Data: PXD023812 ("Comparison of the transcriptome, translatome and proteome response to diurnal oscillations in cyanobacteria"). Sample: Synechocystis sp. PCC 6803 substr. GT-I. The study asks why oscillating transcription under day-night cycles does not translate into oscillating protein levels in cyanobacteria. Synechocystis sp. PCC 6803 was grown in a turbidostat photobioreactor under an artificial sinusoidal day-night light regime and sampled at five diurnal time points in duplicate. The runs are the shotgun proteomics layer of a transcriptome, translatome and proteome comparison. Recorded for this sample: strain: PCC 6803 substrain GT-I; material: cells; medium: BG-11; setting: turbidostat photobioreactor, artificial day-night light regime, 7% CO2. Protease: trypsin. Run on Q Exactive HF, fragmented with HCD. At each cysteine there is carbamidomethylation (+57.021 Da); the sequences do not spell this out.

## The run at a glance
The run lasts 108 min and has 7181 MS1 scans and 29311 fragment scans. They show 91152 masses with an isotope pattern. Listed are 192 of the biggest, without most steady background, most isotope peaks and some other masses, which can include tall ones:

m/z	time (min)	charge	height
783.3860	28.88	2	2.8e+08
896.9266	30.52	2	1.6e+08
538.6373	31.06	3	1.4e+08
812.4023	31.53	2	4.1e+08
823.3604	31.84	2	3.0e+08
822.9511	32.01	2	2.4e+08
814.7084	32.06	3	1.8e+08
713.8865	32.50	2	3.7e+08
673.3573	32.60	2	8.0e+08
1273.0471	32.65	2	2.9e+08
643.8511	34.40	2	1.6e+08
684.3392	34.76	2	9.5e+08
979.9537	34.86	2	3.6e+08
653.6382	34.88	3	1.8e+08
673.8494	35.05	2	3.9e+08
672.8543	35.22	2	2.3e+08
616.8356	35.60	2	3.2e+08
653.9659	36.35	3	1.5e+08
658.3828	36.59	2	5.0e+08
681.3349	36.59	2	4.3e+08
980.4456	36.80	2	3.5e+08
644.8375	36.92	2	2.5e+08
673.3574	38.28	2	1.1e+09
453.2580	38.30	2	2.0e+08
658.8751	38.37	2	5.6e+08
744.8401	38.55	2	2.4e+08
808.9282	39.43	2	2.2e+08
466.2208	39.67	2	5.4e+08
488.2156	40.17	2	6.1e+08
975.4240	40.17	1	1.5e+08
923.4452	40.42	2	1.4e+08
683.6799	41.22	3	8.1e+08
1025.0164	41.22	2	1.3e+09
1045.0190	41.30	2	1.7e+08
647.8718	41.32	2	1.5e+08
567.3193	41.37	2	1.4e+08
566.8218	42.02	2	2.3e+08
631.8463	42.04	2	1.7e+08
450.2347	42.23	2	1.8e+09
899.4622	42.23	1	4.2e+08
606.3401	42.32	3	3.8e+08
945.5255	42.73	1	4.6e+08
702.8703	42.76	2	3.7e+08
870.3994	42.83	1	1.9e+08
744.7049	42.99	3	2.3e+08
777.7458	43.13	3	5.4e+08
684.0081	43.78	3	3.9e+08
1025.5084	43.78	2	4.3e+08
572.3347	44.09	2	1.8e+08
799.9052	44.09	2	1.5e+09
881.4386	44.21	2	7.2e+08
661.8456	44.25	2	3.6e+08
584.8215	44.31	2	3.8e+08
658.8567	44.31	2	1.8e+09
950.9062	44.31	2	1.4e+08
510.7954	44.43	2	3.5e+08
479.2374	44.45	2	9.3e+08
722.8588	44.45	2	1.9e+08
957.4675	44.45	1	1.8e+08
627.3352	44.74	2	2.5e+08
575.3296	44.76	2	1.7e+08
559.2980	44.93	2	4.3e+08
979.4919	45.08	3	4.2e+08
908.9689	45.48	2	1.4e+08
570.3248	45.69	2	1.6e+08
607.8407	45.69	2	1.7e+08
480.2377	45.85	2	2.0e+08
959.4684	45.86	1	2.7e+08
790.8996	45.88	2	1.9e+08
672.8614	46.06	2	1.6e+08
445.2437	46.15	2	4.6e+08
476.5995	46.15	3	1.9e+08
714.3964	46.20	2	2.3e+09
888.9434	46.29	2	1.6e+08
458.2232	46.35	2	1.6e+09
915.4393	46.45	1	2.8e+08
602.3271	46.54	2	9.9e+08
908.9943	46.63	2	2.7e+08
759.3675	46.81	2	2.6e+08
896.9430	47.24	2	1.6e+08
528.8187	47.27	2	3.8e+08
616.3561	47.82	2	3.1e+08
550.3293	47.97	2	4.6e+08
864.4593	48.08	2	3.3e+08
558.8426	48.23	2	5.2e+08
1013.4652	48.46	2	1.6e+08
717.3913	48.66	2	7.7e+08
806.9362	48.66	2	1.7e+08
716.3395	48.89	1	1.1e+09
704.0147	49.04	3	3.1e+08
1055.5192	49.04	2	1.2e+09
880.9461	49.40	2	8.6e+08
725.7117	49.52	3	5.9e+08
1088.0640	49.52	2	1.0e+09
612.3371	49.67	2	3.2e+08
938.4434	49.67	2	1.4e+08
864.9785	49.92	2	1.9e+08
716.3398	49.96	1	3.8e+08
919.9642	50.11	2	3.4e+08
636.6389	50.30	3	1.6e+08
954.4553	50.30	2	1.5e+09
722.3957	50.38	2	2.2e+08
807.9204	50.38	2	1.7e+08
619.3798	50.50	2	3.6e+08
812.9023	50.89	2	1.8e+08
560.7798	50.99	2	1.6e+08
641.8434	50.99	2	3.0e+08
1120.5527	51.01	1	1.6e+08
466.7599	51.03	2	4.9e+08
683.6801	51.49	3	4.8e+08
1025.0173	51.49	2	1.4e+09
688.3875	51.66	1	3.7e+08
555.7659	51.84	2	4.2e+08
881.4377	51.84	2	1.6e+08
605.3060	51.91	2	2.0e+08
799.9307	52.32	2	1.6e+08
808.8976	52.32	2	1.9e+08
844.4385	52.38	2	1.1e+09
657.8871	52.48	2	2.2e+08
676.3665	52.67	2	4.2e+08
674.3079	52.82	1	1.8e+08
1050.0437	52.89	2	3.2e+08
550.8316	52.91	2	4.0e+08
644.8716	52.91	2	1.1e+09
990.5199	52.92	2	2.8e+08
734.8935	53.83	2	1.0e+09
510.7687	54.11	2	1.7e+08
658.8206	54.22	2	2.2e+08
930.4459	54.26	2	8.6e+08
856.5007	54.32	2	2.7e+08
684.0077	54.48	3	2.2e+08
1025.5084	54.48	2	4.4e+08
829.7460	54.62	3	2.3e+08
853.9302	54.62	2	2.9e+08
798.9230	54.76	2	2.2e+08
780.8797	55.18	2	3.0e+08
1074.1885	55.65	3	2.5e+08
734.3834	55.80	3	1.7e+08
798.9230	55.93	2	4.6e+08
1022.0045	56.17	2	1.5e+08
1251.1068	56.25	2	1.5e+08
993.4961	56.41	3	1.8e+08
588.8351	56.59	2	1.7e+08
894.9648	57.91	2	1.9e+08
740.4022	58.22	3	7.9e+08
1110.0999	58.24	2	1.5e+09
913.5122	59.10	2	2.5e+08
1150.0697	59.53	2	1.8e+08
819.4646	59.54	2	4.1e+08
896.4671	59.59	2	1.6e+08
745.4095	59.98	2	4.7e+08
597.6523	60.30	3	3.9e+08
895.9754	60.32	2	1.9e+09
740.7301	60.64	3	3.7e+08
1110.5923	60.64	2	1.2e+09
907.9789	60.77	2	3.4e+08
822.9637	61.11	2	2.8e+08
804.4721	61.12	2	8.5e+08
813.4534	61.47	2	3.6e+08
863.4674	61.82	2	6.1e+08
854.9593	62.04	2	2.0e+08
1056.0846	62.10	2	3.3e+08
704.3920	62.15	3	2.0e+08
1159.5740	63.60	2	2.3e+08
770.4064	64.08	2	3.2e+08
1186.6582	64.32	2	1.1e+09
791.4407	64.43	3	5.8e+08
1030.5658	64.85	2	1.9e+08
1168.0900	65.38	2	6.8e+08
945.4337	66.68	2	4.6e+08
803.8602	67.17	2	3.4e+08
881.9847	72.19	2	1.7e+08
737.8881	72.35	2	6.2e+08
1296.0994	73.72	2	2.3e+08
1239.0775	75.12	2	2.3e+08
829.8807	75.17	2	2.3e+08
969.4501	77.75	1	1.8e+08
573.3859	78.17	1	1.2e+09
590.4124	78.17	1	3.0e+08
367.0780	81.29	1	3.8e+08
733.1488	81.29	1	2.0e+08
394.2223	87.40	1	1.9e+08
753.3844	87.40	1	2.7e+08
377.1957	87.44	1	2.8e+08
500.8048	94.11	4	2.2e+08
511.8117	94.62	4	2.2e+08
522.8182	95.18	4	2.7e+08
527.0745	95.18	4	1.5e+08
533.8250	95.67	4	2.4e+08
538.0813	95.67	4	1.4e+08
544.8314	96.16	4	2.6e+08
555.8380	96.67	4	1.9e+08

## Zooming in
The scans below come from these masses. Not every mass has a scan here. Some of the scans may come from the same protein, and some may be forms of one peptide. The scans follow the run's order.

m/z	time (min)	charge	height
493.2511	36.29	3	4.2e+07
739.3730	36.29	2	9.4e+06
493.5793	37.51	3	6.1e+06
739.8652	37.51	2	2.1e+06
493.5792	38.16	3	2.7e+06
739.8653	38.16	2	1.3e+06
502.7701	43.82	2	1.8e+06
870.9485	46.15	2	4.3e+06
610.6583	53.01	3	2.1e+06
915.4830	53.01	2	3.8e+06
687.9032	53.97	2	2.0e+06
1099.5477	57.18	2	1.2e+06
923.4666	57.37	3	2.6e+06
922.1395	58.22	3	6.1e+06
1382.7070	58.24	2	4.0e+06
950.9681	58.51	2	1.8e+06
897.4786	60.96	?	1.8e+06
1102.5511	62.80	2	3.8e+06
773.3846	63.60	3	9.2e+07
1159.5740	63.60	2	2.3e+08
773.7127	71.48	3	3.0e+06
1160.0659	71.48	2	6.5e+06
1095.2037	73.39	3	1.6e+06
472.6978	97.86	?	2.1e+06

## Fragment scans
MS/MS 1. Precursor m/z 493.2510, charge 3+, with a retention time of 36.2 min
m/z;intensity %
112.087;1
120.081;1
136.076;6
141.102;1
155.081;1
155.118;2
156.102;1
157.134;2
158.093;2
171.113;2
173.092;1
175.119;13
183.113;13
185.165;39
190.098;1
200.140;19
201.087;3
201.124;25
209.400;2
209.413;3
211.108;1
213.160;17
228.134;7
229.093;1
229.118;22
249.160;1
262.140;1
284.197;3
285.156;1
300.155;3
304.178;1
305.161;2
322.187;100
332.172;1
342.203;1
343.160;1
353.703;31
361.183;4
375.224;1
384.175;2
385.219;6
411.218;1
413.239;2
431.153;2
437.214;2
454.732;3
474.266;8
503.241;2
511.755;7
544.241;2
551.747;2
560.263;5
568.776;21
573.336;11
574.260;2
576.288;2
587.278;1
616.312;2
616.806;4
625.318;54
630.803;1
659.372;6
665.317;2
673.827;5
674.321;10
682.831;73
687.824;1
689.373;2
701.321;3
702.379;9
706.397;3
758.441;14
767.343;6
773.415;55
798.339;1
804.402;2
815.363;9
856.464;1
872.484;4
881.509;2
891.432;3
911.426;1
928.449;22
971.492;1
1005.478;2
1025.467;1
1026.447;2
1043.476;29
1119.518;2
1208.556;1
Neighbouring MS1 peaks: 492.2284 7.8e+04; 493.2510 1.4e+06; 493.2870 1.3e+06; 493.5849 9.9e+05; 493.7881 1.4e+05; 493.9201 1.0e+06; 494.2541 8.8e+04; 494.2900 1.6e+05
Best match: IDLNNSDIRDFR
Reliability: 0.99
Protein: Photosystem II extrinsic protein U (psbU, Q55332)
Peak identities: 112.087 (immonium R-17) | 120.081 (immonium F) | 158.093 (y1-17) | 175.119 (y1) | 200.140 (int. LN-28) | 201.124 (a2) | 211.108 (b2-18) | 228.134 (int. LN) | 229.093 (int. NN) | 229.118 (b2) | 304.178 (y2-18) | 305.161 (y2-17) | 322.187 (y2) | 342.203 (b3) | 343.160 (int. DLN) | 353.703 (y5^2+) | 385.219 (int. DIR) | 411.218 (y6^2+) | 431.153 (int. NNSD) | 437.214 (y3) | 454.732 (y7^2+) | 503.241 (y8-17^2+) | 511.755 (y8^2+) | 560.263 (y9-17^2+) | 568.776 (y9^2+) | 576.288 (y4-17) | 616.312 (y10-18^2+) | 616.806 (y10-17^2+) | 625.318 (y10^2+) | 673.827 (y11-18^2+) | 674.321 (y11-17^2+) | 682.831 (y11^2+) | 689.373 (y5-17) | 706.397 (y5) | 804.402 (y6-17) | 891.432 (y7-17) | 1005.478 (y8-17) | 1119.518 (y9-17)

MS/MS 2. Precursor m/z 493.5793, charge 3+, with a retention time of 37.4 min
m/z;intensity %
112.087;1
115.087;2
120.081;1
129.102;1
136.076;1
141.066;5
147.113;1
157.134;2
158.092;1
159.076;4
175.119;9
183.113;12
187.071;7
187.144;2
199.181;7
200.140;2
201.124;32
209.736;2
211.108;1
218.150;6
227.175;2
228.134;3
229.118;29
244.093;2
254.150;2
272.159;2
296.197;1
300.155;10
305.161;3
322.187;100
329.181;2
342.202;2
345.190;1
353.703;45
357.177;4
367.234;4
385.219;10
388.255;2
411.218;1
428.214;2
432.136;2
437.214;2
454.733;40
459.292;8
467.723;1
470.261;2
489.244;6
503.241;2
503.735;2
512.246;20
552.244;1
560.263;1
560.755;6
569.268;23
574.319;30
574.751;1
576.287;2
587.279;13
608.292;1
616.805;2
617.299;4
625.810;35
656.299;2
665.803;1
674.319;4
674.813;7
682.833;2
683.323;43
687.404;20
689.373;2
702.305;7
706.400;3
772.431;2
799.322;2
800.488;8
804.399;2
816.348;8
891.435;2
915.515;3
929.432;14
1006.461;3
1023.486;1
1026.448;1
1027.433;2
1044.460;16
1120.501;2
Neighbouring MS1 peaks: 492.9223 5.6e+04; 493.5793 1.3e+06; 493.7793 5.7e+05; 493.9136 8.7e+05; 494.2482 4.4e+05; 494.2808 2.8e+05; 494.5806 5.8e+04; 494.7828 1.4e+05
Relative to scan 1, this peptide measures about 0.98 Da heavier. The peaks in common include that scan's b3, y1, y2, y3, y5, y5^2+, y6^2+ and y7^2+. Moved by the same mass, divided by the ion's charge: that scan's y8^2+ to 512.246, y9^2+ to 569.268, y10^2+ to 625.810, y11^2+ to 683.323.
Best match: IDLNN(+0.98)SDIRDFR
Reliability: 0.99
Protein: Photosystem II extrinsic protein U (psbU, Q55332)
Peak identities: 112.087 (immonium R-17) | 120.081 (immonium F) | 158.092 (y1-17) | 175.119 (y1) | 200.140 (int. LN-28) | 201.124 (a2) | 211.108 (b2-18) | 228.134 (int. LN) | 229.118 (b2) | 305.161 (y2-17) | 322.187 (y2) | 342.202 (b3) | 345.190 (y5-17^2+) | 353.703 (y5^2+) | 385.219 (int. DIR) | 411.218 (y6^2+) | 432.136 (int. NN(+0.98)SD) | 437.214 (y3) | 454.733 (y7^2+) | 503.241 (y8-18^2+) | 503.735 (y8-17^2+) | 512.246 (y8^2+) | 560.263 (y9-18^2+) | 560.755 (y9-17^2+) | 569.268 (y9^2+) | 576.287 (y4-17) | 616.805 (y10-18^2+) | 617.299 (y10-17^2+) | 625.810 (y10^2+) | 674.319 (y11-18^2+) | 674.813 (y11-17^2+) | 683.323 (y11^2+) | 689.373 (y5-17) | 706.400 (y5) | 804.399 (y6-17) | 891.435 (y7-17) | 1006.461 (y8-17) | 1023.486 (y8) | 1120.501 (y9-17)

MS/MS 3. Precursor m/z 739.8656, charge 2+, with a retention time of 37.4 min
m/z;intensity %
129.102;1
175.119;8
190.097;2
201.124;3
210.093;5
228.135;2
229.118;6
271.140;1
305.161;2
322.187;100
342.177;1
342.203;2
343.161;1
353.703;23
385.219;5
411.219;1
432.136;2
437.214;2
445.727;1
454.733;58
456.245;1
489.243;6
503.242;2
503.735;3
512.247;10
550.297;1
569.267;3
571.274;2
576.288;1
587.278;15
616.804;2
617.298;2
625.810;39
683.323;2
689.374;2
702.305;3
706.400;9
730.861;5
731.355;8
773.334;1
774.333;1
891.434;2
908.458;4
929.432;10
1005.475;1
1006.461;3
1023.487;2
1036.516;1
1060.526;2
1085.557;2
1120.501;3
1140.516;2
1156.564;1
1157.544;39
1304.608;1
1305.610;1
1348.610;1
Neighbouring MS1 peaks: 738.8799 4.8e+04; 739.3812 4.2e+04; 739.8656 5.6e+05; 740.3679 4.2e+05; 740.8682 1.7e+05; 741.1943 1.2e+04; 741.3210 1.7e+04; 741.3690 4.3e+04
Same neutral mass as scan 2, at another charge and at about the same time. The peaks in common include scan 2's y5, y6^2+, y7^2+, y8, y8^2+, y9^2+, y10^2+ and y11^2+.
Best match: IDLNN(+0.98)SDIRDFR
Reliability: 0.95
Protein: Photosystem II extrinsic protein U (psbU, Q55332)
Peak identities: 175.119 (y1) | 201.124 (a2) | 228.135 (int. LN) | 229.118 (b2) | 305.161 (y2-17) | 322.187 (y2) | 342.203 (b3) | 343.161 (int. DLN) | 385.219 (int. DIR) | 411.219 (y6^2+) | 432.136 (int. NN(+0.98)SD) | 437.214 (y3) | 445.727 (y7-18^2+) | 454.733 (y7^2+) | 456.245 (b4) | 503.242 (y8-18^2+) | 503.735 (y8-17^2+) | 512.247 (y8^2+) | 569.267 (y9^2+) | 571.274 (b5) | 576.288 (y4-17) | 616.804 (y10-18^2+) | 617.298 (y10-17^2+) | 625.810 (y10^2+) | 683.323 (y11^2+) | 689.374 (y5-17) | 706.400 (y5) | 730.861 (parent-18^2+) | 731.355 (parent-17^2+) | 773.334 (b7) | 891.434 (y7-17) | 908.458 (y7) | 1005.475 (y8-18) | 1006.461 (y8-17) | 1023.487 (y8) | 1120.501 (y9-17) | 1140.516 (b10-17) | 1157.544 (b10) | 1304.608 (b11) | 1305.610 (b11 isotope) | 1348.610 (y11-17)

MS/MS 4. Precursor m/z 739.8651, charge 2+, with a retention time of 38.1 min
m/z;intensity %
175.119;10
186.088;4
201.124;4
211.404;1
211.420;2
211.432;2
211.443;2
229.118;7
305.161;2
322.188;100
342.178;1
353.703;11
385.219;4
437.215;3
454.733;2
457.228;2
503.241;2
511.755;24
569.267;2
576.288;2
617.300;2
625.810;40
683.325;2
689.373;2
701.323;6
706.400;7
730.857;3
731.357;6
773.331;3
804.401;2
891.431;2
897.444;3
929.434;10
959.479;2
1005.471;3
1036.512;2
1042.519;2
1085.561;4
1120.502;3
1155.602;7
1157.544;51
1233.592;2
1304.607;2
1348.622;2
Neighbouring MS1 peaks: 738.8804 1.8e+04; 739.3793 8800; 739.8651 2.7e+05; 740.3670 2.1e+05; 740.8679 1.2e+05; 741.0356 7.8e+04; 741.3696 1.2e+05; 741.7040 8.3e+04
The same neutral mass as scan 2, in a different charge state. A modification may sit on another residue here, which would move the fragments between the two sites. The peaks in common include scan 2's y1, y2, y3, y5, y7^2+, y9^2+, y10^2+ and y11^2+.
Best match: IDLN(+0.98)NSDIRDFR
Reliability: 0.99
Protein: Photosystem II extrinsic protein U (psbU, Q55332)
Peak identities: 175.119 (y1) | 201.124 (a2) | 229.118 (b2) | 305.161 (y2-17) | 322.188 (y2) | 385.219 (int. DIR) | 437.215 (y3) | 454.733 (y7^2+) | 457.228 (b4) | 503.241 (y8-17^2+) | 511.755 (y8^2+) | 569.267 (y9^2+) | 576.288 (y4-17) | 617.300 (y10-17^2+) | 625.810 (y10^2+) | 683.325 (y11^2+) | 689.373 (y5-17) | 706.400 (y5) | 730.857 (parent-18^2+) | 731.357 (parent-17^2+) | 773.331 (b7) | 804.401 (y6-17) | 891.431 (y7-17) | 1005.471 (y8-17) | 1042.519 (b9) | 1120.502 (y9-17) | 1157.544 (b10) | 1233.592 (y10-17) | 1304.607 (b11) | 1348.622 (y11-17)

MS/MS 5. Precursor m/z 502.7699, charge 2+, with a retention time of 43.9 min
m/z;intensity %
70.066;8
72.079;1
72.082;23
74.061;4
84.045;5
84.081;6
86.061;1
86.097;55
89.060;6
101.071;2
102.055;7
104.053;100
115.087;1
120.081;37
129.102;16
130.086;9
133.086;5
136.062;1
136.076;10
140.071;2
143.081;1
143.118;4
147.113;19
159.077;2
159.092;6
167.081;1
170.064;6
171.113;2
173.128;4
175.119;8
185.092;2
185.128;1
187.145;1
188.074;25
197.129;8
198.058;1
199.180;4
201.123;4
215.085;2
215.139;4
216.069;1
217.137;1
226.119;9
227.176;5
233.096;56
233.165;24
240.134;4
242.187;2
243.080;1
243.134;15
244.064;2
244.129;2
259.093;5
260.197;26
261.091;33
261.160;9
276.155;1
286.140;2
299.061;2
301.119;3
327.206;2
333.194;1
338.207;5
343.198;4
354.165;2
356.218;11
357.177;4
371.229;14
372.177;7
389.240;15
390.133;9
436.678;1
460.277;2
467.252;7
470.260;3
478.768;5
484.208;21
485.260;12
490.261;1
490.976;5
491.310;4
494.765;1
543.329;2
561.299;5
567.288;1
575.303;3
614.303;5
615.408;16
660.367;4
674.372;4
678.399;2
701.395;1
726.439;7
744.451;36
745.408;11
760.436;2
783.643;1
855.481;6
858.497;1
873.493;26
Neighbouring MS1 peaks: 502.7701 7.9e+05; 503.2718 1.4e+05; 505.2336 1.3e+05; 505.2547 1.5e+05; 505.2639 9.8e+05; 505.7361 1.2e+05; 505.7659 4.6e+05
Best match: MEELLELK
Reliability: 0.99
Protein: Slr0416 protein (slr0416, Q55737)
Peak identities: 84.045 (immonium E-18) | 84.081 (immonium K-17) | 86.097 (immonium L/I) | 102.055 (immonium E) | 104.053 (immonium M) | 129.102 (y1-18) | 130.086 (y1-17) | 147.113 (y1) | 199.180 (int. LL-28) | 215.139 (int. EL-28) | 227.176 (int. LL) | 233.096 (a2) | 242.187 (y2-18) | 243.080 (b2-18) | 243.134 (int. EL) | 259.093 (int. EE) | 260.197 (y2) | 261.091 (b2) | 338.207 (int. ELL-18) | 354.165 (int. EEL-18) | 356.218 (int. ELL) | 371.229 (y3-18) | 372.177 (int. EEL) | 389.240 (y3) | 390.133 (b3) | 485.260 (int. EELL) | 615.408 (y5) | 726.439 (y6-18) | 744.451 (y6) | 855.481 (y7-18) | 873.493 (y7)

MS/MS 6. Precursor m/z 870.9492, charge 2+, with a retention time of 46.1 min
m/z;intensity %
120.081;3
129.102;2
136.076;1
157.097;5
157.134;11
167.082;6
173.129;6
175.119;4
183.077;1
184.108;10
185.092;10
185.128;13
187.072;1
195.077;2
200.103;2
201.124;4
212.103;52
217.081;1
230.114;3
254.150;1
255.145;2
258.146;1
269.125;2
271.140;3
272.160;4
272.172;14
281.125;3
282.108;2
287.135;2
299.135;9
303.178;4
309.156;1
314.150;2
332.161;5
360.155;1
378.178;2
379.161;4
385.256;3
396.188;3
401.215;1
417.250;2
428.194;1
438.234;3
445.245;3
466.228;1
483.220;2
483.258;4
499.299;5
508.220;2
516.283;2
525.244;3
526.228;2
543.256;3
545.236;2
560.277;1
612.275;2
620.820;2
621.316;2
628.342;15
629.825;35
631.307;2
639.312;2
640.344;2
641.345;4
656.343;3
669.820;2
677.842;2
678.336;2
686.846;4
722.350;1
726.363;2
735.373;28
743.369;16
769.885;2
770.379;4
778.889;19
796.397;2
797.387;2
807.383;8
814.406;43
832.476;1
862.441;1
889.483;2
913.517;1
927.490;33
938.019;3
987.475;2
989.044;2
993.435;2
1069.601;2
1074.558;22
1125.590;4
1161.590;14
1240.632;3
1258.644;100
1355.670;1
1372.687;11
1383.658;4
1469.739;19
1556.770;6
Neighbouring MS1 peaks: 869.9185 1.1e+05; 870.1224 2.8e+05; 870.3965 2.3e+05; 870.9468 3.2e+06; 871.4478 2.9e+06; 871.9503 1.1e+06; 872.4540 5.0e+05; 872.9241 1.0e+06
Best match: AISPNPSFIADENLPR
Reliability: 0.99
Protein: Ribosomal protein uS12 methylthiotransferase RimO (rimO, Q55803)
Peak identities: 120.081 (immonium F) | 157.097 (int. SP-28) | 157.134 (a2) | 167.082 (int. SP-18) | 173.129 (int. IS-28) | 175.119 (y1) | 184.108 (int. PN-28) | 185.092 (int. SP) | 185.128 (b2) | 187.072 (int. AD) | 201.124 (int. IS) | 212.103 (int. PN) | 254.150 (b3-18) | 255.145 (y2-17) | 272.160 (b3) | 272.172 (y2) | 281.125 (int. SPN-18) | 299.135 (int. SPN) | 309.156 (int. PNP) | 314.150 (int. PSF-18) | 332.161 (int. PSF) | 385.256 (y3) | 396.188 (int. SPNP) | 445.245 (int. PSFI) | 466.228 (b5-17) | 483.258 (b5) | 499.299 (y4) | 516.283 (int. PSFIA) | 543.256 (int. PNPSF) | 620.820 (y11-18^2+) | 621.316 (y11-17^2+) | 628.342 (y5) | 629.825 (y11^2+) | 631.307 (int. PSFIAD) | 656.343 (int. PNPSFI) | 677.842 (y12-18^2+) | 678.336 (y12-17^2+) | 686.846 (y12^2+) | 726.363 (y13-18^2+) | 735.373 (y13^2+) | 743.369 (y6) | 769.885 (y14-18^2+) | 770.379 (y14-17^2+) | 778.889 (y14^2+) | 796.397 (b8-18) | 797.387 (b8-17) | 814.406 (b8) | 862.441 (parent-17^2+) | 927.490 (b9) | 1074.558 (y9) | 1161.590 (y10) | 1240.632 (y11-18) | 1258.644 (y11) | 1355.670 (y12-17) | 1372.687 (y12) | 1469.739 (b14) | 1556.770 (y14)

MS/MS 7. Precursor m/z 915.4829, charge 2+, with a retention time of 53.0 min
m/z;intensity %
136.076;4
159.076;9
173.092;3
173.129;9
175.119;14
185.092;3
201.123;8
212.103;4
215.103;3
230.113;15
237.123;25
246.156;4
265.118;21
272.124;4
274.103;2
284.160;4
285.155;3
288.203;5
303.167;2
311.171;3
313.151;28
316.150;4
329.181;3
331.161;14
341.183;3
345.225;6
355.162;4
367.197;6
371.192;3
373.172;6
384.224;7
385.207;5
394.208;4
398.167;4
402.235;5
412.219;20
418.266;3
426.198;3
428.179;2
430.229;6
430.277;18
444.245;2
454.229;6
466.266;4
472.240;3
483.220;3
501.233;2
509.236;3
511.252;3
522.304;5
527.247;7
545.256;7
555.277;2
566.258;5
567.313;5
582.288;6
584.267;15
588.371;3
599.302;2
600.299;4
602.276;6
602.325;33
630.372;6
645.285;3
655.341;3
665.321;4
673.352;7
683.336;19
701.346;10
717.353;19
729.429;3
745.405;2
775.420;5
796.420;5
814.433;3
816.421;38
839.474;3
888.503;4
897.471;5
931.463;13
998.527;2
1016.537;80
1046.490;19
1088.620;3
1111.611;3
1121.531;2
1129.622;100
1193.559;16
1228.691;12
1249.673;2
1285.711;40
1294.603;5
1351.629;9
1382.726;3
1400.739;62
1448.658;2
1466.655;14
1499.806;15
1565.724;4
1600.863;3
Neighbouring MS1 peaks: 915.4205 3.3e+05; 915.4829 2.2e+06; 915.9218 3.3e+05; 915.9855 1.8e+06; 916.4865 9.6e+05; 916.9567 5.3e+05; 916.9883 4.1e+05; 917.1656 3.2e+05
Best match: TGATVDGVITVVDGDALAR
Reliability: 0.99
Protein: CobW protein (cobW, Q55822)
Peak identities: 159.076 (b2) | 173.092 (int. AT) | 173.129 (int. TV-28) | 175.119 (y1) | 201.123 (int. TV) | 212.103 (b3-18) | 215.103 (int. VD) | 230.113 (b3) | 246.156 (y2) | 272.124 (int. VDG) | 303.167 (a4) | 313.151 (b4-18) | 316.150 (int. TVD) | 329.181 (int. GATV) | 331.161 (b4) | 371.192 (int. VDGV) | 373.172 (int. TVDG) | 385.207 (int. DGVI) | 402.235 (a5) | 412.219 (b5-18) | 430.229 (b5) | 430.277 (y4) | 527.247 (b6-18) | 545.256 (b6) | 584.267 (b7-18) | 602.276 (b7) | 602.325 (y6) | 673.352 (a8) | 683.336 (b8-18) | 701.346 (b8) | 717.353 (y7) | 796.420 (b9-18) | 814.433 (b9) | 816.421 (y8) | 897.471 (b10-18) | 998.527 (y10-18) | 1016.537 (y10) | 1111.611 (y11-18) | 1129.622 (y11) | 1228.691 (y12) | 1285.711 (y13) | 1382.726 (y14-18) | 1400.739 (y14) | 1499.806 (y15) | 1600.863 (y16)

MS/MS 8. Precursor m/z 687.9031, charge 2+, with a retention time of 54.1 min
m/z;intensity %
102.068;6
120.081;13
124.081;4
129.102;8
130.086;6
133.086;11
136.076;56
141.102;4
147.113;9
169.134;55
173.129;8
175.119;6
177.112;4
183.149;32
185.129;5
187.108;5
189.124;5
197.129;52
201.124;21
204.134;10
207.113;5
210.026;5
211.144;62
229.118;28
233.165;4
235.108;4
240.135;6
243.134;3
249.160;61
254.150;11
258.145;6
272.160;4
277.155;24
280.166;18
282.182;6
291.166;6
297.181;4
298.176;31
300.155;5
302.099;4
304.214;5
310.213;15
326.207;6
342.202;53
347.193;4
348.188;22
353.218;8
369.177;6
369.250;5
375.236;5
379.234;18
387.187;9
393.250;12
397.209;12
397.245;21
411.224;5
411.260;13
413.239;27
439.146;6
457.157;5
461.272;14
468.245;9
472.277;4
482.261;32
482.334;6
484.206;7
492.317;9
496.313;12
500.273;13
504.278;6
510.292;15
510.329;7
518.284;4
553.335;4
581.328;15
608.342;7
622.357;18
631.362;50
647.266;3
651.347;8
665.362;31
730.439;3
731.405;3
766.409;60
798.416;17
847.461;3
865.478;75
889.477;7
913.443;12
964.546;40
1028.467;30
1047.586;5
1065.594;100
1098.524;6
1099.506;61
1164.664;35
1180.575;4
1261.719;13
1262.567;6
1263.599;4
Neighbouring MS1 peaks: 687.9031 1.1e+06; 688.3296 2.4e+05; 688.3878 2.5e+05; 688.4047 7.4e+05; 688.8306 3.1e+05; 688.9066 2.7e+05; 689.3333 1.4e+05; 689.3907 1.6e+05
Best match: IPVTVVTGFLGSGK
Reliability: 0.99
Protein: CobW protein (cobW, Q55822)
Peak identities: 120.081 (immonium F) | 129.102 (y1-18) | 130.086 (y1-17) | 147.113 (y1) | 169.134 (int. PV-28) | 173.129 (int. VT-28) | 183.149 (a2) | 187.108 (y2-17) | 197.129 (int. PV) | 201.124 (int. VT) | 204.134 (y2) | 211.144 (b2) | 240.135 (int. VTG-18) | 258.145 (int. VTG) | 280.166 (int. PVT-18) | 291.166 (y3) | 298.176 (int. PVT) | 310.213 (b3) | 348.188 (y4) | 393.250 (b4-18) | 397.245 (int. PVTV) | 411.260 (b4) | 461.272 (y5) | 482.334 (a5) | 492.317 (b5-18) | 496.313 (int. PVTVV) | 510.329 (b5) | 608.342 (y6) | 622.357 (y13-18^2+) | 631.362 (y13^2+) | 665.362 (y7) | 766.409 (y8) | 847.461 (y9-18) | 865.478 (y9) | 964.546 (y10) | 1047.586 (y11-18) | 1065.594 (y11) | 1164.664 (y12) | 1261.719 (y13)

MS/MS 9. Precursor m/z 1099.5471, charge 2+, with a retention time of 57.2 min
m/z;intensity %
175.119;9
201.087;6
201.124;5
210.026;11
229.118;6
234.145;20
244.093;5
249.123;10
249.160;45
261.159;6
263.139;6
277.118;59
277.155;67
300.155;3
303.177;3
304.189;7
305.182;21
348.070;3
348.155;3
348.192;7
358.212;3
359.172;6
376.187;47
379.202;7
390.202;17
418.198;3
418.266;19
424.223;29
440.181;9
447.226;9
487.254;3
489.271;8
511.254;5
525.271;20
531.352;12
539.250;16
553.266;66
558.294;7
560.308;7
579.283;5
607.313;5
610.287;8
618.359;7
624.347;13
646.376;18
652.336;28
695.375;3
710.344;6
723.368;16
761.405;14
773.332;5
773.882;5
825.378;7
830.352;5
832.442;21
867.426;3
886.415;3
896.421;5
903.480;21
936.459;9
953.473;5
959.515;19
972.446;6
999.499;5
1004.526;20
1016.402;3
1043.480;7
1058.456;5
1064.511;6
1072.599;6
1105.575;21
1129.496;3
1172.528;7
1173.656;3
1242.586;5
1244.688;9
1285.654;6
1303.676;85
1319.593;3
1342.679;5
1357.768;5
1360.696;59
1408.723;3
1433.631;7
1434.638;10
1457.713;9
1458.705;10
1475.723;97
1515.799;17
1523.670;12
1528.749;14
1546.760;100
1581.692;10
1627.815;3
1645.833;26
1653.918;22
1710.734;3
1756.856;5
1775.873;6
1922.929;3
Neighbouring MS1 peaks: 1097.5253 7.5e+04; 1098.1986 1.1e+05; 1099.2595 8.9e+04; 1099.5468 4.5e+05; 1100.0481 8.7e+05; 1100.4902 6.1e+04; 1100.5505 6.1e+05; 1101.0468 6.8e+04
Best match: YIFEVAN(+0.98)GPTTTAADDILASK
Reliability: 0.99
Protein: NADP-specific glutamate dehydrogenase (gdhA, P54386)
Peak identities: 201.124 (int. EV-28) | 229.118 (int. EV) | 234.145 (y2) | 244.093 (int. AN(+0.98)G) | 249.123 (int. FE-28) | 249.160 (a2) | 261.159 (int. IF) | 277.118 (int. FE) | 277.155 (b2) | 300.155 (int. EVA) | 305.182 (y3) | 376.187 (int. FEV) | 390.202 (int. IFE) | 418.266 (y4) | 424.223 (b3) | 447.226 (int. FEVA) | 489.271 (int. IFEV) | 525.271 (a4) | 531.352 (y5) | 553.266 (b4) | 646.376 (y6) | 652.336 (b5) | 695.375 (a6) | 723.368 (b6) | 761.405 (y7) | 773.882 (y16^2+) | 832.442 (y8) | 903.480 (y9) | 1004.526 (y10) | 1105.575 (y11) | 1285.654 (y13-18) | 1303.676 (y13) | 1342.679 (y14-18) | 1360.696 (y14) | 1457.713 (y15-18) | 1458.705 (y15-17) | 1475.723 (y15) | 1528.749 (y16-18) | 1546.760 (y16) | 1627.815 (y17-18) | 1645.833 (y17) | 1756.856 (y18-18)

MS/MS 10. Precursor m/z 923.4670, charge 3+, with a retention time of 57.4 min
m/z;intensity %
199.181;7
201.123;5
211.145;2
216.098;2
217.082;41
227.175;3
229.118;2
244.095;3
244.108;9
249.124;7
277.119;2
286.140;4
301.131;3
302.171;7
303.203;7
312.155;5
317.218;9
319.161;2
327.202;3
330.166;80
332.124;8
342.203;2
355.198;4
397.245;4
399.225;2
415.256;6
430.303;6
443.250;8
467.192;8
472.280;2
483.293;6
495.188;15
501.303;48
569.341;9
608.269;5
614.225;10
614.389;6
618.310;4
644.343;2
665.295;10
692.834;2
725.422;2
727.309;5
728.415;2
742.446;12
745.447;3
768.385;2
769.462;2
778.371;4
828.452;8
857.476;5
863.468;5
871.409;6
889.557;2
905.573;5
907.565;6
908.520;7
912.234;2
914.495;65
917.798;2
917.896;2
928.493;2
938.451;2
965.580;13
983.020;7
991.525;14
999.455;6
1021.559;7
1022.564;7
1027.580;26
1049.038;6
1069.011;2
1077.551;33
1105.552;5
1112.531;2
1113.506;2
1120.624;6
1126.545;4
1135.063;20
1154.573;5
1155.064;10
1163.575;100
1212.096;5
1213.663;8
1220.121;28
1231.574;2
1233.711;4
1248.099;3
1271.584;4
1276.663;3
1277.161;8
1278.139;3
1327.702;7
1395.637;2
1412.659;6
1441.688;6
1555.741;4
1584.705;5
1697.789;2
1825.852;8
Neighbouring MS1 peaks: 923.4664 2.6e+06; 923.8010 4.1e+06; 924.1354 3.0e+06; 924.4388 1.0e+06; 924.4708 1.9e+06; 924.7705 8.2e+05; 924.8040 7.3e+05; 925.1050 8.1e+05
Best match: TDLLGDGDQQRLENWLGDQLPTGVK
Reliability: 0.99
Protein: CobW protein (cobW, Q55822)
Peak identities: 199.181 (int. LL-28) | 201.123 (int. DL-28) | 211.145 (int. LP) | 216.098 (int. DQ-28) | 217.082 (b2) | 227.175 (int. LL) | 229.118 (int. DL) | 244.095 (int. DQ) | 286.140 (int. LGD) | 301.131 (int. NW) | 302.171 (a3) | 303.203 (y3) | 312.155 (b3-18) | 330.166 (b3) | 342.203 (int. DLL) | 355.198 (int. PTGV) | 399.225 (int. DLLG) | 415.256 (a4) | 443.250 (b4) | 483.293 (y5-18) | 501.303 (y5) | 614.389 (y6) | 725.422 (y7-17) | 742.446 (y7) | 778.371 (b14^2+) | 857.476 (y8) | 863.468 (y15^2+) | 871.409 (b15^2+) | 914.495 (y9) | 917.798 (parent-17^3+) | 983.020 (y17-17^2+) | 991.525 (y17^2+) | 1027.580 (y10) | 1049.038 (y18^2+) | 1069.011 (b19-18^2+) | 1077.551 (y19^2+) | 1126.545 (y20-17^2+) | 1135.063 (y20^2+) | 1154.573 (y21-18^2+) | 1155.064 (y21-17^2+) | 1163.575 (y21^2+) | 1213.663 (y11) | 1220.121 (y22^2+) | 1276.663 (y23^2+) | 1327.702 (y12) | 1441.688 (b13) | 1555.741 (b14)

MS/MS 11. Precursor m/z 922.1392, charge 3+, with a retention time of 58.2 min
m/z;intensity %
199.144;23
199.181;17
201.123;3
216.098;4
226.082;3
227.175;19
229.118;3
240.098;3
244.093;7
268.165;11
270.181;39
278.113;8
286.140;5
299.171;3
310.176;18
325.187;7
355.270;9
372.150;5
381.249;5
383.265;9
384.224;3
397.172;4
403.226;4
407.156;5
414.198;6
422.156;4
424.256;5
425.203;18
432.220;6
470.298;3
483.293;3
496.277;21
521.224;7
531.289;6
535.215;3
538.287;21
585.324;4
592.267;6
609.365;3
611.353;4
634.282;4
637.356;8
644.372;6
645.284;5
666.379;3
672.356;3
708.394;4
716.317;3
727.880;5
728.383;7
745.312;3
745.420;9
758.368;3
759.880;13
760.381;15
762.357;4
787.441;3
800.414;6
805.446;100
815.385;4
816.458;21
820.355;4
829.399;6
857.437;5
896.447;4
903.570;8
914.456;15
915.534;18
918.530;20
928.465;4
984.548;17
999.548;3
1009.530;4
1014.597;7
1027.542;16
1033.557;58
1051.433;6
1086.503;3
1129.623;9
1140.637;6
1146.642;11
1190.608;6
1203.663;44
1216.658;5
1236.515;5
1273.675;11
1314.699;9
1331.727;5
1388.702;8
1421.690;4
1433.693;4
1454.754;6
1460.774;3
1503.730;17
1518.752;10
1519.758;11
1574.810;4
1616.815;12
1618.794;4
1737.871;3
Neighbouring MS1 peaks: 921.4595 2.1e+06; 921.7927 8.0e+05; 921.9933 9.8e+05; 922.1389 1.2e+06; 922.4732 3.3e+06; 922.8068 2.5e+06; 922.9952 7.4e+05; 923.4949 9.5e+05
Best match: VVAISDSQGGIYNEQGIDIPAVIDYK
Reliability: 0.99
Protein: NADP-specific glutamate dehydrogenase (gdhA, P54386)
Peak identities: 199.144 (b2) | 201.123 (int. IS) | 216.098 (int. SQ) | 226.082 (int. NE-18) | 229.118 (int. ID) | 244.093 (int. NE) | 268.165 (int. PAV) | 270.181 (b3) | 278.113 (int. YN) | 286.140 (int. GID) | 299.171 (int. QGI) | 310.176 (y2) | 355.270 (a4) | 372.150 (int. NEQ) | 381.249 (int. IPAV) | 383.265 (b4) | 403.226 (y7^2+) | 407.156 (int. YNE) | 414.198 (int. QGID) | 425.203 (y3) | 470.298 (b5) | 496.277 (int. PAVID) | 535.215 (int. YNEQ) | 538.287 (y4) | 585.324 (b6) | 637.356 (y5) | 672.356 (b7) | 708.394 (y6) | 787.441 (y7-18) | 800.414 (b8) | 805.446 (y7) | 857.437 (b9) | 896.447 (b10-18) | 914.456 (b10) | 918.530 (y8) | 999.548 (a11) | 1009.530 (b11-18) | 1027.542 (b11) | 1033.557 (y9) | 1129.623 (y10-17) | 1146.642 (y10) | 1190.608 (b12) | 1203.663 (y11) | 1314.699 (y12-17) | 1331.727 (y12) | 1433.693 (b14) | 1460.774 (y13) | 1574.810 (y14) | 1737.871 (y15)

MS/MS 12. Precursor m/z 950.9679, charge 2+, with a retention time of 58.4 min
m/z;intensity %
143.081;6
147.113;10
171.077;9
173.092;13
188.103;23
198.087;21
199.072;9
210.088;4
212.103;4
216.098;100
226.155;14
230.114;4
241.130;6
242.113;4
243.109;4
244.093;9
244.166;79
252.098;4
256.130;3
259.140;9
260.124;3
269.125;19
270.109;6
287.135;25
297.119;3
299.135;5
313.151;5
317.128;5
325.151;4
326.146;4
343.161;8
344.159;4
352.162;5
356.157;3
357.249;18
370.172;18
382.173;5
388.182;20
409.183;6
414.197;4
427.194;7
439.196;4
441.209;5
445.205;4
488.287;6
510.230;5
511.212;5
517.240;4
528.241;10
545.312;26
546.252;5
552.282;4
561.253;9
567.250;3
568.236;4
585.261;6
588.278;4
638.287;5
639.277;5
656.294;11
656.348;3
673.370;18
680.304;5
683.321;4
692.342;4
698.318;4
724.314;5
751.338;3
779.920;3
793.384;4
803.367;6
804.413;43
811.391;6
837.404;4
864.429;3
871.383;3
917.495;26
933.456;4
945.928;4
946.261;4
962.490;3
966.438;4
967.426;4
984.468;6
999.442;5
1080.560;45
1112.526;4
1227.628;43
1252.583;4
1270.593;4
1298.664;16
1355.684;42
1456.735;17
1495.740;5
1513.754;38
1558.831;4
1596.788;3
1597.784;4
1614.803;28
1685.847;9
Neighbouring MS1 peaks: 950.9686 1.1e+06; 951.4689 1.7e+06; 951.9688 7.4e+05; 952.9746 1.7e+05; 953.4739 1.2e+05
Best match: NTATGTGAFYIMQGMLPK
Reliability: 0.99
Protein: NADP-specific glutamate dehydrogenase (gdhA, P54386)
Peak identities: 147.113 (y1) | 173.092 (int. TA) | 188.103 (a2) | 198.087 (b2-18) | 199.072 (b2-17) | 212.103 (int. ATG-18) | 216.098 (b2) | 226.155 (y2-18) | 230.114 (int. ATG) | 242.113 (int. TGT-18) | 244.166 (y2) | 259.140 (a3) | 260.124 (int. TGT) | 269.125 (b3-18) | 270.109 (b3-17) | 287.135 (b3) | 317.128 (int. MQG) | 357.249 (y3) | 370.172 (b4-18) | 382.173 (int. AFY) | 388.182 (b4) | 427.194 (b5-18) | 439.196 (int. GAFY) | 445.205 (b5) | 488.287 (y4) | 528.241 (b6-18) | 545.312 (y5) | 546.252 (b6) | 585.261 (b7-18) | 656.294 (b8-18) | 656.348 (y6-17) | 673.370 (y6) | 803.367 (b9-18) | 804.413 (y7) | 917.495 (y8) | 966.438 (b10-18) | 1080.560 (y9) | 1227.628 (y10) | 1298.664 (y11) | 1355.684 (y12) | 1456.735 (y13) | 1495.740 (y14-18) | 1513.754 (y14) | 1596.788 (y15-18) | 1597.784 (y15-17) | 1614.803 (y15) | 1685.847 (y16)

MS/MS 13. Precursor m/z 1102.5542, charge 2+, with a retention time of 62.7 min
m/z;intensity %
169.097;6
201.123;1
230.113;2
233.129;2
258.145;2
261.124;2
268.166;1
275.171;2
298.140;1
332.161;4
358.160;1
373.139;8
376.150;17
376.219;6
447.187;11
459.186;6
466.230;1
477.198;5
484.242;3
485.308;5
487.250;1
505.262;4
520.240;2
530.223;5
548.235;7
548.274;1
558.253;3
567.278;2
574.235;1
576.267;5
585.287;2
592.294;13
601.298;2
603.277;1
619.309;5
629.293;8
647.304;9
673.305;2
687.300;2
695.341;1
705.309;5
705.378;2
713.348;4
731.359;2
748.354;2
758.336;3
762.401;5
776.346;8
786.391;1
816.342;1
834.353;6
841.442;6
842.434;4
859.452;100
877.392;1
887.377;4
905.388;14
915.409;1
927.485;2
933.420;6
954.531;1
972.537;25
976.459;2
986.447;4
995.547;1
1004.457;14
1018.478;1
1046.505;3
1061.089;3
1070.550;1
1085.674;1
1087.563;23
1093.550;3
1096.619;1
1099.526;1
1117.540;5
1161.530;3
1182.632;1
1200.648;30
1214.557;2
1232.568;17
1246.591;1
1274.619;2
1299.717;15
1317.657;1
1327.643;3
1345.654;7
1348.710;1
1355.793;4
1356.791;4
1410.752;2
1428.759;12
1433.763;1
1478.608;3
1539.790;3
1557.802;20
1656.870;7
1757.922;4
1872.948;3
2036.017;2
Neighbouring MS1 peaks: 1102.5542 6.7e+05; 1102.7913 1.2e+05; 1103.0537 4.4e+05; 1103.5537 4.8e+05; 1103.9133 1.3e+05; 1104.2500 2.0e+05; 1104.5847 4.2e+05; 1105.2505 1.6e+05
Best match: APYDTVEEVLDIPGLSETQK
Reliability: 0.99
Protein: Photosystem II extrinsic protein U (psbU, Q55332)
Peak identities: 169.097 (b2) | 201.123 (int. TV) | 230.113 (int. TQ) | 233.129 (int. PY-28) | 258.145 (y2-17) | 261.124 (int. PY) | 268.166 (int. IPG) | 275.171 (y2) | 332.161 (b3) | 358.160 (int. VEE) | 376.150 (int. PYD) | 376.219 (y3) | 447.187 (b4) | 477.198 (int. PYDT) | 484.242 (int. PGLSE) | 487.250 (y4-18) | 505.262 (y4) | 520.240 (a5) | 530.223 (b5-18) | 548.235 (b5) | 576.267 (int. PYDTV) | 585.287 (int. PGLSET) | 592.294 (y5) | 619.309 (a6) | 629.293 (b6-18) | 647.304 (b6) | 705.309 (int. PYDTVE) | 705.378 (y6) | 748.354 (a7) | 758.336 (b7-18) | 762.401 (y7) | 776.346 (b7) | 841.442 (y8-18) | 842.434 (y8-17) | 859.452 (y8) | 877.392 (a8) | 887.377 (b8-18) | 905.388 (b8) | 954.531 (y9-18) | 972.537 (y9) | 976.459 (a9) | 986.447 (b9-18) | 1004.457 (b9) | 1087.563 (y10) | 1093.550 (parent-18^2+) | 1099.526 (b10-18) | 1117.540 (b10) | 1182.632 (y11-18) | 1200.648 (y11) | 1214.557 (b11-18) | 1232.568 (b11) | 1299.717 (y12) | 1317.657 (a12) | 1327.643 (b12-18) | 1345.654 (b12) | 1410.752 (y13-18) | 1428.759 (y13) | 1539.790 (y14-18) | 1557.802 (y14) | 1656.870 (y15) | 1757.922 (y16) | 1872.948 (y17) | 2036.017 (y18)

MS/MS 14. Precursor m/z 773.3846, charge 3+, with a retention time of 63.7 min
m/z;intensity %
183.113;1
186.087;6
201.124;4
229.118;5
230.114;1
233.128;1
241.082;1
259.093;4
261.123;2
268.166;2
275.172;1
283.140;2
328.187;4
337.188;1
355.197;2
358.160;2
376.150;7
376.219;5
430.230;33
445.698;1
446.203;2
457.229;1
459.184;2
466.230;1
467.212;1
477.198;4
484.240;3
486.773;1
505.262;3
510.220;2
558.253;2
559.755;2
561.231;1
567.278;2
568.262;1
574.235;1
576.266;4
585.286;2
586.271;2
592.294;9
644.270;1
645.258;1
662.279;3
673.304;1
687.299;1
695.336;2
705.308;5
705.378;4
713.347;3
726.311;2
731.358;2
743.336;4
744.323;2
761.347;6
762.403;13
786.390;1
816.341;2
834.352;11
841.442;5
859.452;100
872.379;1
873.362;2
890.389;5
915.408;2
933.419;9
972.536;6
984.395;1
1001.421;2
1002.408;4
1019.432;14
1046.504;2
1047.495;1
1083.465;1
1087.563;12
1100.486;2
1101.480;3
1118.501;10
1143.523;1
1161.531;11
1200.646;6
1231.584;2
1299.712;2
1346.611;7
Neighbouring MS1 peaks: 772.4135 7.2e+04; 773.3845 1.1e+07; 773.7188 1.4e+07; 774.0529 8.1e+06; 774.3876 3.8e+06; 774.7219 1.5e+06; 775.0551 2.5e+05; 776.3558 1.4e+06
Against scan 13, the neutral mass is about 114.04 Da heavier. Recurring here: that scan's y5, y6, y7, y8, y9, y10, y11 and y12. Moved by the same mass: scan 13's b2 to 283.140 (b3 here), b3 to 446.203 (b4 here), b4 to 561.231 (b5 here), b5 to 662.279 (b6 here), b6 to 761.347 (b7 here).
Best match: NAPYDTVEEVLDIPGLSETQK
Reliability: 0.99
Protein: Photosystem II extrinsic protein U (psbU, Q55332)
Peak identities: 183.113 (int. TV-18) | 186.087 (b2) | 201.124 (int. TV) | 229.118 (int. VE) | 230.114 (int. TQ) | 233.128 (int. PY-28) | 241.082 (int. EE-18) | 259.093 (int. EE) | 261.123 (int. PY) | 268.166 (int. IPG) | 275.172 (y2) | 283.140 (b3) | 328.187 (int. VLD) | 355.197 (int. PGLS) | 358.160 (int. VEE) | 376.150 (int. PYD) | 376.219 (y3) | 430.230 (y8^2+) | 446.203 (b4) | 457.229 (int. VEEV) | 477.198 (int. PYDT) | 484.240 (int. PGLSE) | 486.773 (y9^2+) | 505.262 (y4) | 561.231 (b5) | 576.266 (int. PYDTV) | 585.286 (int. PGLSET) | 592.294 (y5) | 644.270 (b6-18) | 662.279 (b6) | 705.308 (int. PYDTVE) | 705.378 (y6) | 743.336 (b7-18) | 744.323 (b7-17) | 761.347 (b7) | 762.403 (y7) | 841.442 (y8-18) | 859.452 (y8) | 872.379 (b8-18) | 873.362 (b8-17) | 890.389 (b8) | 972.536 (y9) | 1001.421 (b9-18) | 1002.408 (b9-17) | 1019.432 (b9) | 1087.563 (y10) | 1100.486 (b10-18) | 1101.480 (b10-17) | 1118.501 (b10) | 1200.646 (y11) | 1231.584 (b11) | 1299.712 (y12) | 1346.611 (b12)

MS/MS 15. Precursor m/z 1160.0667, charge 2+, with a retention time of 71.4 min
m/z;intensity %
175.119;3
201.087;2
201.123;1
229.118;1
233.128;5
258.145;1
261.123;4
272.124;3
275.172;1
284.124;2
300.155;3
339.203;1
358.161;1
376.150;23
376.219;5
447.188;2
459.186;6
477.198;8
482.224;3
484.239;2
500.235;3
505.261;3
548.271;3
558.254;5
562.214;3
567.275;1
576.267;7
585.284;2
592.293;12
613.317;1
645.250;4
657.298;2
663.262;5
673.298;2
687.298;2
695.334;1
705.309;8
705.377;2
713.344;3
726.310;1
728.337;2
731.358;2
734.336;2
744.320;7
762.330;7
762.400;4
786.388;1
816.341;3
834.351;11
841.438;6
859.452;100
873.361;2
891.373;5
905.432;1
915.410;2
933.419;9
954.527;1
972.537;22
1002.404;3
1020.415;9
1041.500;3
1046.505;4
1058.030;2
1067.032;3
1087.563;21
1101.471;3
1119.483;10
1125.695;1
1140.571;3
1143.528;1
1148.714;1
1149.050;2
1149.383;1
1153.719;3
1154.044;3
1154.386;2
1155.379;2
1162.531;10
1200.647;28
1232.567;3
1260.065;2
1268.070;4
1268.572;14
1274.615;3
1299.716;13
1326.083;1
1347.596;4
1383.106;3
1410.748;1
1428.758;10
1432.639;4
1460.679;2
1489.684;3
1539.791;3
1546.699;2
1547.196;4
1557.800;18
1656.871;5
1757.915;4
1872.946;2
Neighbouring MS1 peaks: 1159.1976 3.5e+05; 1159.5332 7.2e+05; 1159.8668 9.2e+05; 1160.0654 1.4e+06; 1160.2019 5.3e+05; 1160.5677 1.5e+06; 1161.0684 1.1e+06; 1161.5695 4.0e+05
Compared with scan 14, this peptide measures about 0.99 Da heavier. The peaks in common include that scan's y5, y6, y7, y8, y9, y10, y11 and y12. Shifted by that mass: scan 14's b3 to 284.124, b4 to 447.188, b5 to 562.214, b6 to 663.262, b7 to 762.330.
Best match: N(+0.98)APYDTVEEVLDIPGLSETQK
Reliability: 0.99
Protein: Photosystem II extrinsic protein U (psbU, Q55332)
Peak identities: 201.123 (int. TV) | 229.118 (int. VE) | 233.128 (int. PY-28) | 258.145 (y2-17) | 261.123 (int. PY) | 275.172 (y2) | 284.124 (b3) | 358.161 (int. VEE) | 376.150 (int. PYD) | 376.219 (y3) | 447.188 (b4) | 477.198 (int. PYDT) | 484.239 (int. PGLSE) | 505.261 (y4) | 562.214 (b5) | 576.267 (int. PYDTV) | 585.284 (int. PGLSET) | 592.293 (y5) | 645.250 (b6-18) | 663.262 (b6) | 705.309 (int. PYDTVE) | 705.377 (y6) | 734.336 (a7) | 744.320 (b7-18) | 762.330 (b7) | 762.400 (y7) | 841.438 (y8-18) | 859.452 (y8) | 873.361 (b8-18) | 891.373 (b8) | 954.527 (y9-18) | 972.537 (y9) | 1002.404 (b9-18) | 1020.415 (b9) | 1058.030 (y19-18^2+) | 1067.032 (y19^2+) | 1087.563 (y10) | 1101.471 (b10-18) | 1119.483 (b10) | 1200.647 (y11) | 1232.567 (b11) | 1299.716 (y12) | 1347.596 (b12) | 1410.748 (y13-18) | 1428.758 (y13) | 1460.679 (b13) | 1539.791 (y14-18) | 1557.800 (y14) | 1656.871 (y15) | 1757.915 (y16) | 1872.946 (y17)

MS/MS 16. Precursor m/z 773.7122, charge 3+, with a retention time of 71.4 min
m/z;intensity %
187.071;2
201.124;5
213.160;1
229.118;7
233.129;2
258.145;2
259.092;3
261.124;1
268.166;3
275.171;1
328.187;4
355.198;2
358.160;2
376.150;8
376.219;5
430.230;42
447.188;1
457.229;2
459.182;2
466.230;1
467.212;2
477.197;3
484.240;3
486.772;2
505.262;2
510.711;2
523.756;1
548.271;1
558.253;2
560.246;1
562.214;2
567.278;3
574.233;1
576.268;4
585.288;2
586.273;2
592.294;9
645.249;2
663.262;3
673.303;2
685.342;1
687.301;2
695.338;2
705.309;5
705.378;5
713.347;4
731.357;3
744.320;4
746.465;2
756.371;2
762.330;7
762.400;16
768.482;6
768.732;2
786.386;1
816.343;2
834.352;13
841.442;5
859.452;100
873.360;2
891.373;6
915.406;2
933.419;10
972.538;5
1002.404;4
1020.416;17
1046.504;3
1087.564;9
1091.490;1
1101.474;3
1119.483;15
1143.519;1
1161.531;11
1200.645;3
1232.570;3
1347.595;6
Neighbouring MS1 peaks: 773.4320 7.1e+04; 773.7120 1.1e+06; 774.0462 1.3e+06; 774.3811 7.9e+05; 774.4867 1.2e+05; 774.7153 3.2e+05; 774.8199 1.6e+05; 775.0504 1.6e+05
Same neutral mass as scan 15, in a different charge state and at about the same time. Shared peaks include that scan's y4, y5, y6, y7, y8, y9, y10 and y11.
Best match: N(+0.98)APYDTVEEVLDIPGLSETQK
Reliability: 0.99
Protein: Photosystem II extrinsic protein U (psbU, Q55332)
Peak identities: 187.071 (b2) | 201.124 (int. TV) | 213.160 (int. VL) | 229.118 (int. VE) | 233.129 (int. PY-28) | 258.145 (y2-17) | 259.092 (int. EE) | 261.124 (int. PY) | 268.166 (int. IPG) | 275.171 (y2) | 328.187 (int. VLD) | 355.198 (int. PGLS) | 358.160 (int. VEE) | 376.150 (int. PYD) | 376.219 (y3) | 430.230 (y8^2+) | 447.188 (b4) | 457.229 (int. VEEV) | 477.197 (int. PYDT) | 484.240 (int. PGLSE) | 486.772 (y9^2+) | 505.262 (y4) | 562.214 (b5) | 576.268 (int. PYDTV) | 585.288 (int. PGLSET) | 592.294 (y5) | 645.249 (b6-18) | 663.262 (b6) | 705.309 (int. PYDTVE) | 705.378 (y6) | 744.320 (b7-18) | 762.330 (b7) | 762.400 (y7) | 841.442 (y8-18) | 859.452 (y8) | 873.360 (b8-18) | 891.373 (b8) | 972.538 (y9) | 1002.404 (b9-18) | 1020.416 (b9) | 1087.564 (y10) | 1091.490 (a10) | 1101.474 (b10-18) | 1119.483 (b10) | 1200.645 (y11) | 1232.570 (b11) | 1347.595 (b12)

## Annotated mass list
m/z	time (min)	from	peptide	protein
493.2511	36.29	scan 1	IDLNNSDIRDFR	psbU
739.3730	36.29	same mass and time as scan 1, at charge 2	IDLNNSDIRDFR	psbU
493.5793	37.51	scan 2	IDLNN(+0.98)SDIRDFR	psbU
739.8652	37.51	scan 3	IDLNN(+0.98)SDIRDFR	psbU
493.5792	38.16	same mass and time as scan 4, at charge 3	IDLN(+0.98)NSDIRDFR	psbU
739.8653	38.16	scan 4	IDLN(+0.98)NSDIRDFR	psbU
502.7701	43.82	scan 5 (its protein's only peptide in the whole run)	MEELLELK	Slr0416 protein (Q55737) (rests on one peptide)
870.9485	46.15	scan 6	AISPNPSFIADENLPR	rimO
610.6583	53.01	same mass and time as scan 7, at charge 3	TGATVDGVITVVDGDALAR	cobW
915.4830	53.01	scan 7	TGATVDGVITVVDGDALAR	cobW
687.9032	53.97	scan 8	IPVTVVTGFLGSGK	cobW
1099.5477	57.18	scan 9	YIFEVAN(+0.98)GPTTTAADDILASK	gdhA
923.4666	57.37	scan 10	TDLLGDGDQQRLENWLGDQLPTGVK	cobW
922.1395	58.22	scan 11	VVAISDSQGGIYNEQGIDIPAVIDYK	gdhA
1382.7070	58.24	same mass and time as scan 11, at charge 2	VVAISDSQGGIYNEQGIDIPAVIDYK	gdhA
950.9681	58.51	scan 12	NTATGTGAFYIMQGMLPK	gdhA
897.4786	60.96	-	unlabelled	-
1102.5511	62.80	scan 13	APYDTVEEVLDIPGLSETQK	psbU
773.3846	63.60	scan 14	NAPYDTVEEVLDIPGLSETQK	psbU
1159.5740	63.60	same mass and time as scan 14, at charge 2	NAPYDTVEEVLDIPGLSETQK	psbU
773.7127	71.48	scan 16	N(+0.98)APYDTVEEVLDIPGLSETQK	psbU
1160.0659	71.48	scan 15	N(+0.98)APYDTVEEVLDIPGLSETQK	psbU
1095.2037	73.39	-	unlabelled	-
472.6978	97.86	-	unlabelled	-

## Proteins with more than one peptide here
- Scans 1, 2, 3, 4, 13, 14, 15 and 16: 3 peptides of Photosystem II extrinsic protein U (psbU, Q55332). These scans cover residues 53-64 and 80-100 of its 131 residues.
- Scans 7, 8 and 10: 3 peptides of CobW protein (cobW, Q55822). These scans cover residues 4-17, 130-148 and 193-217 of its 352 residues.
- Scans 9, 11 and 12: 3 peptides of NADP-specific glutamate dehydrogenase (gdhA, P54386). These scans cover residues 185-202, 235-260 and 318-338 of its 428 residues.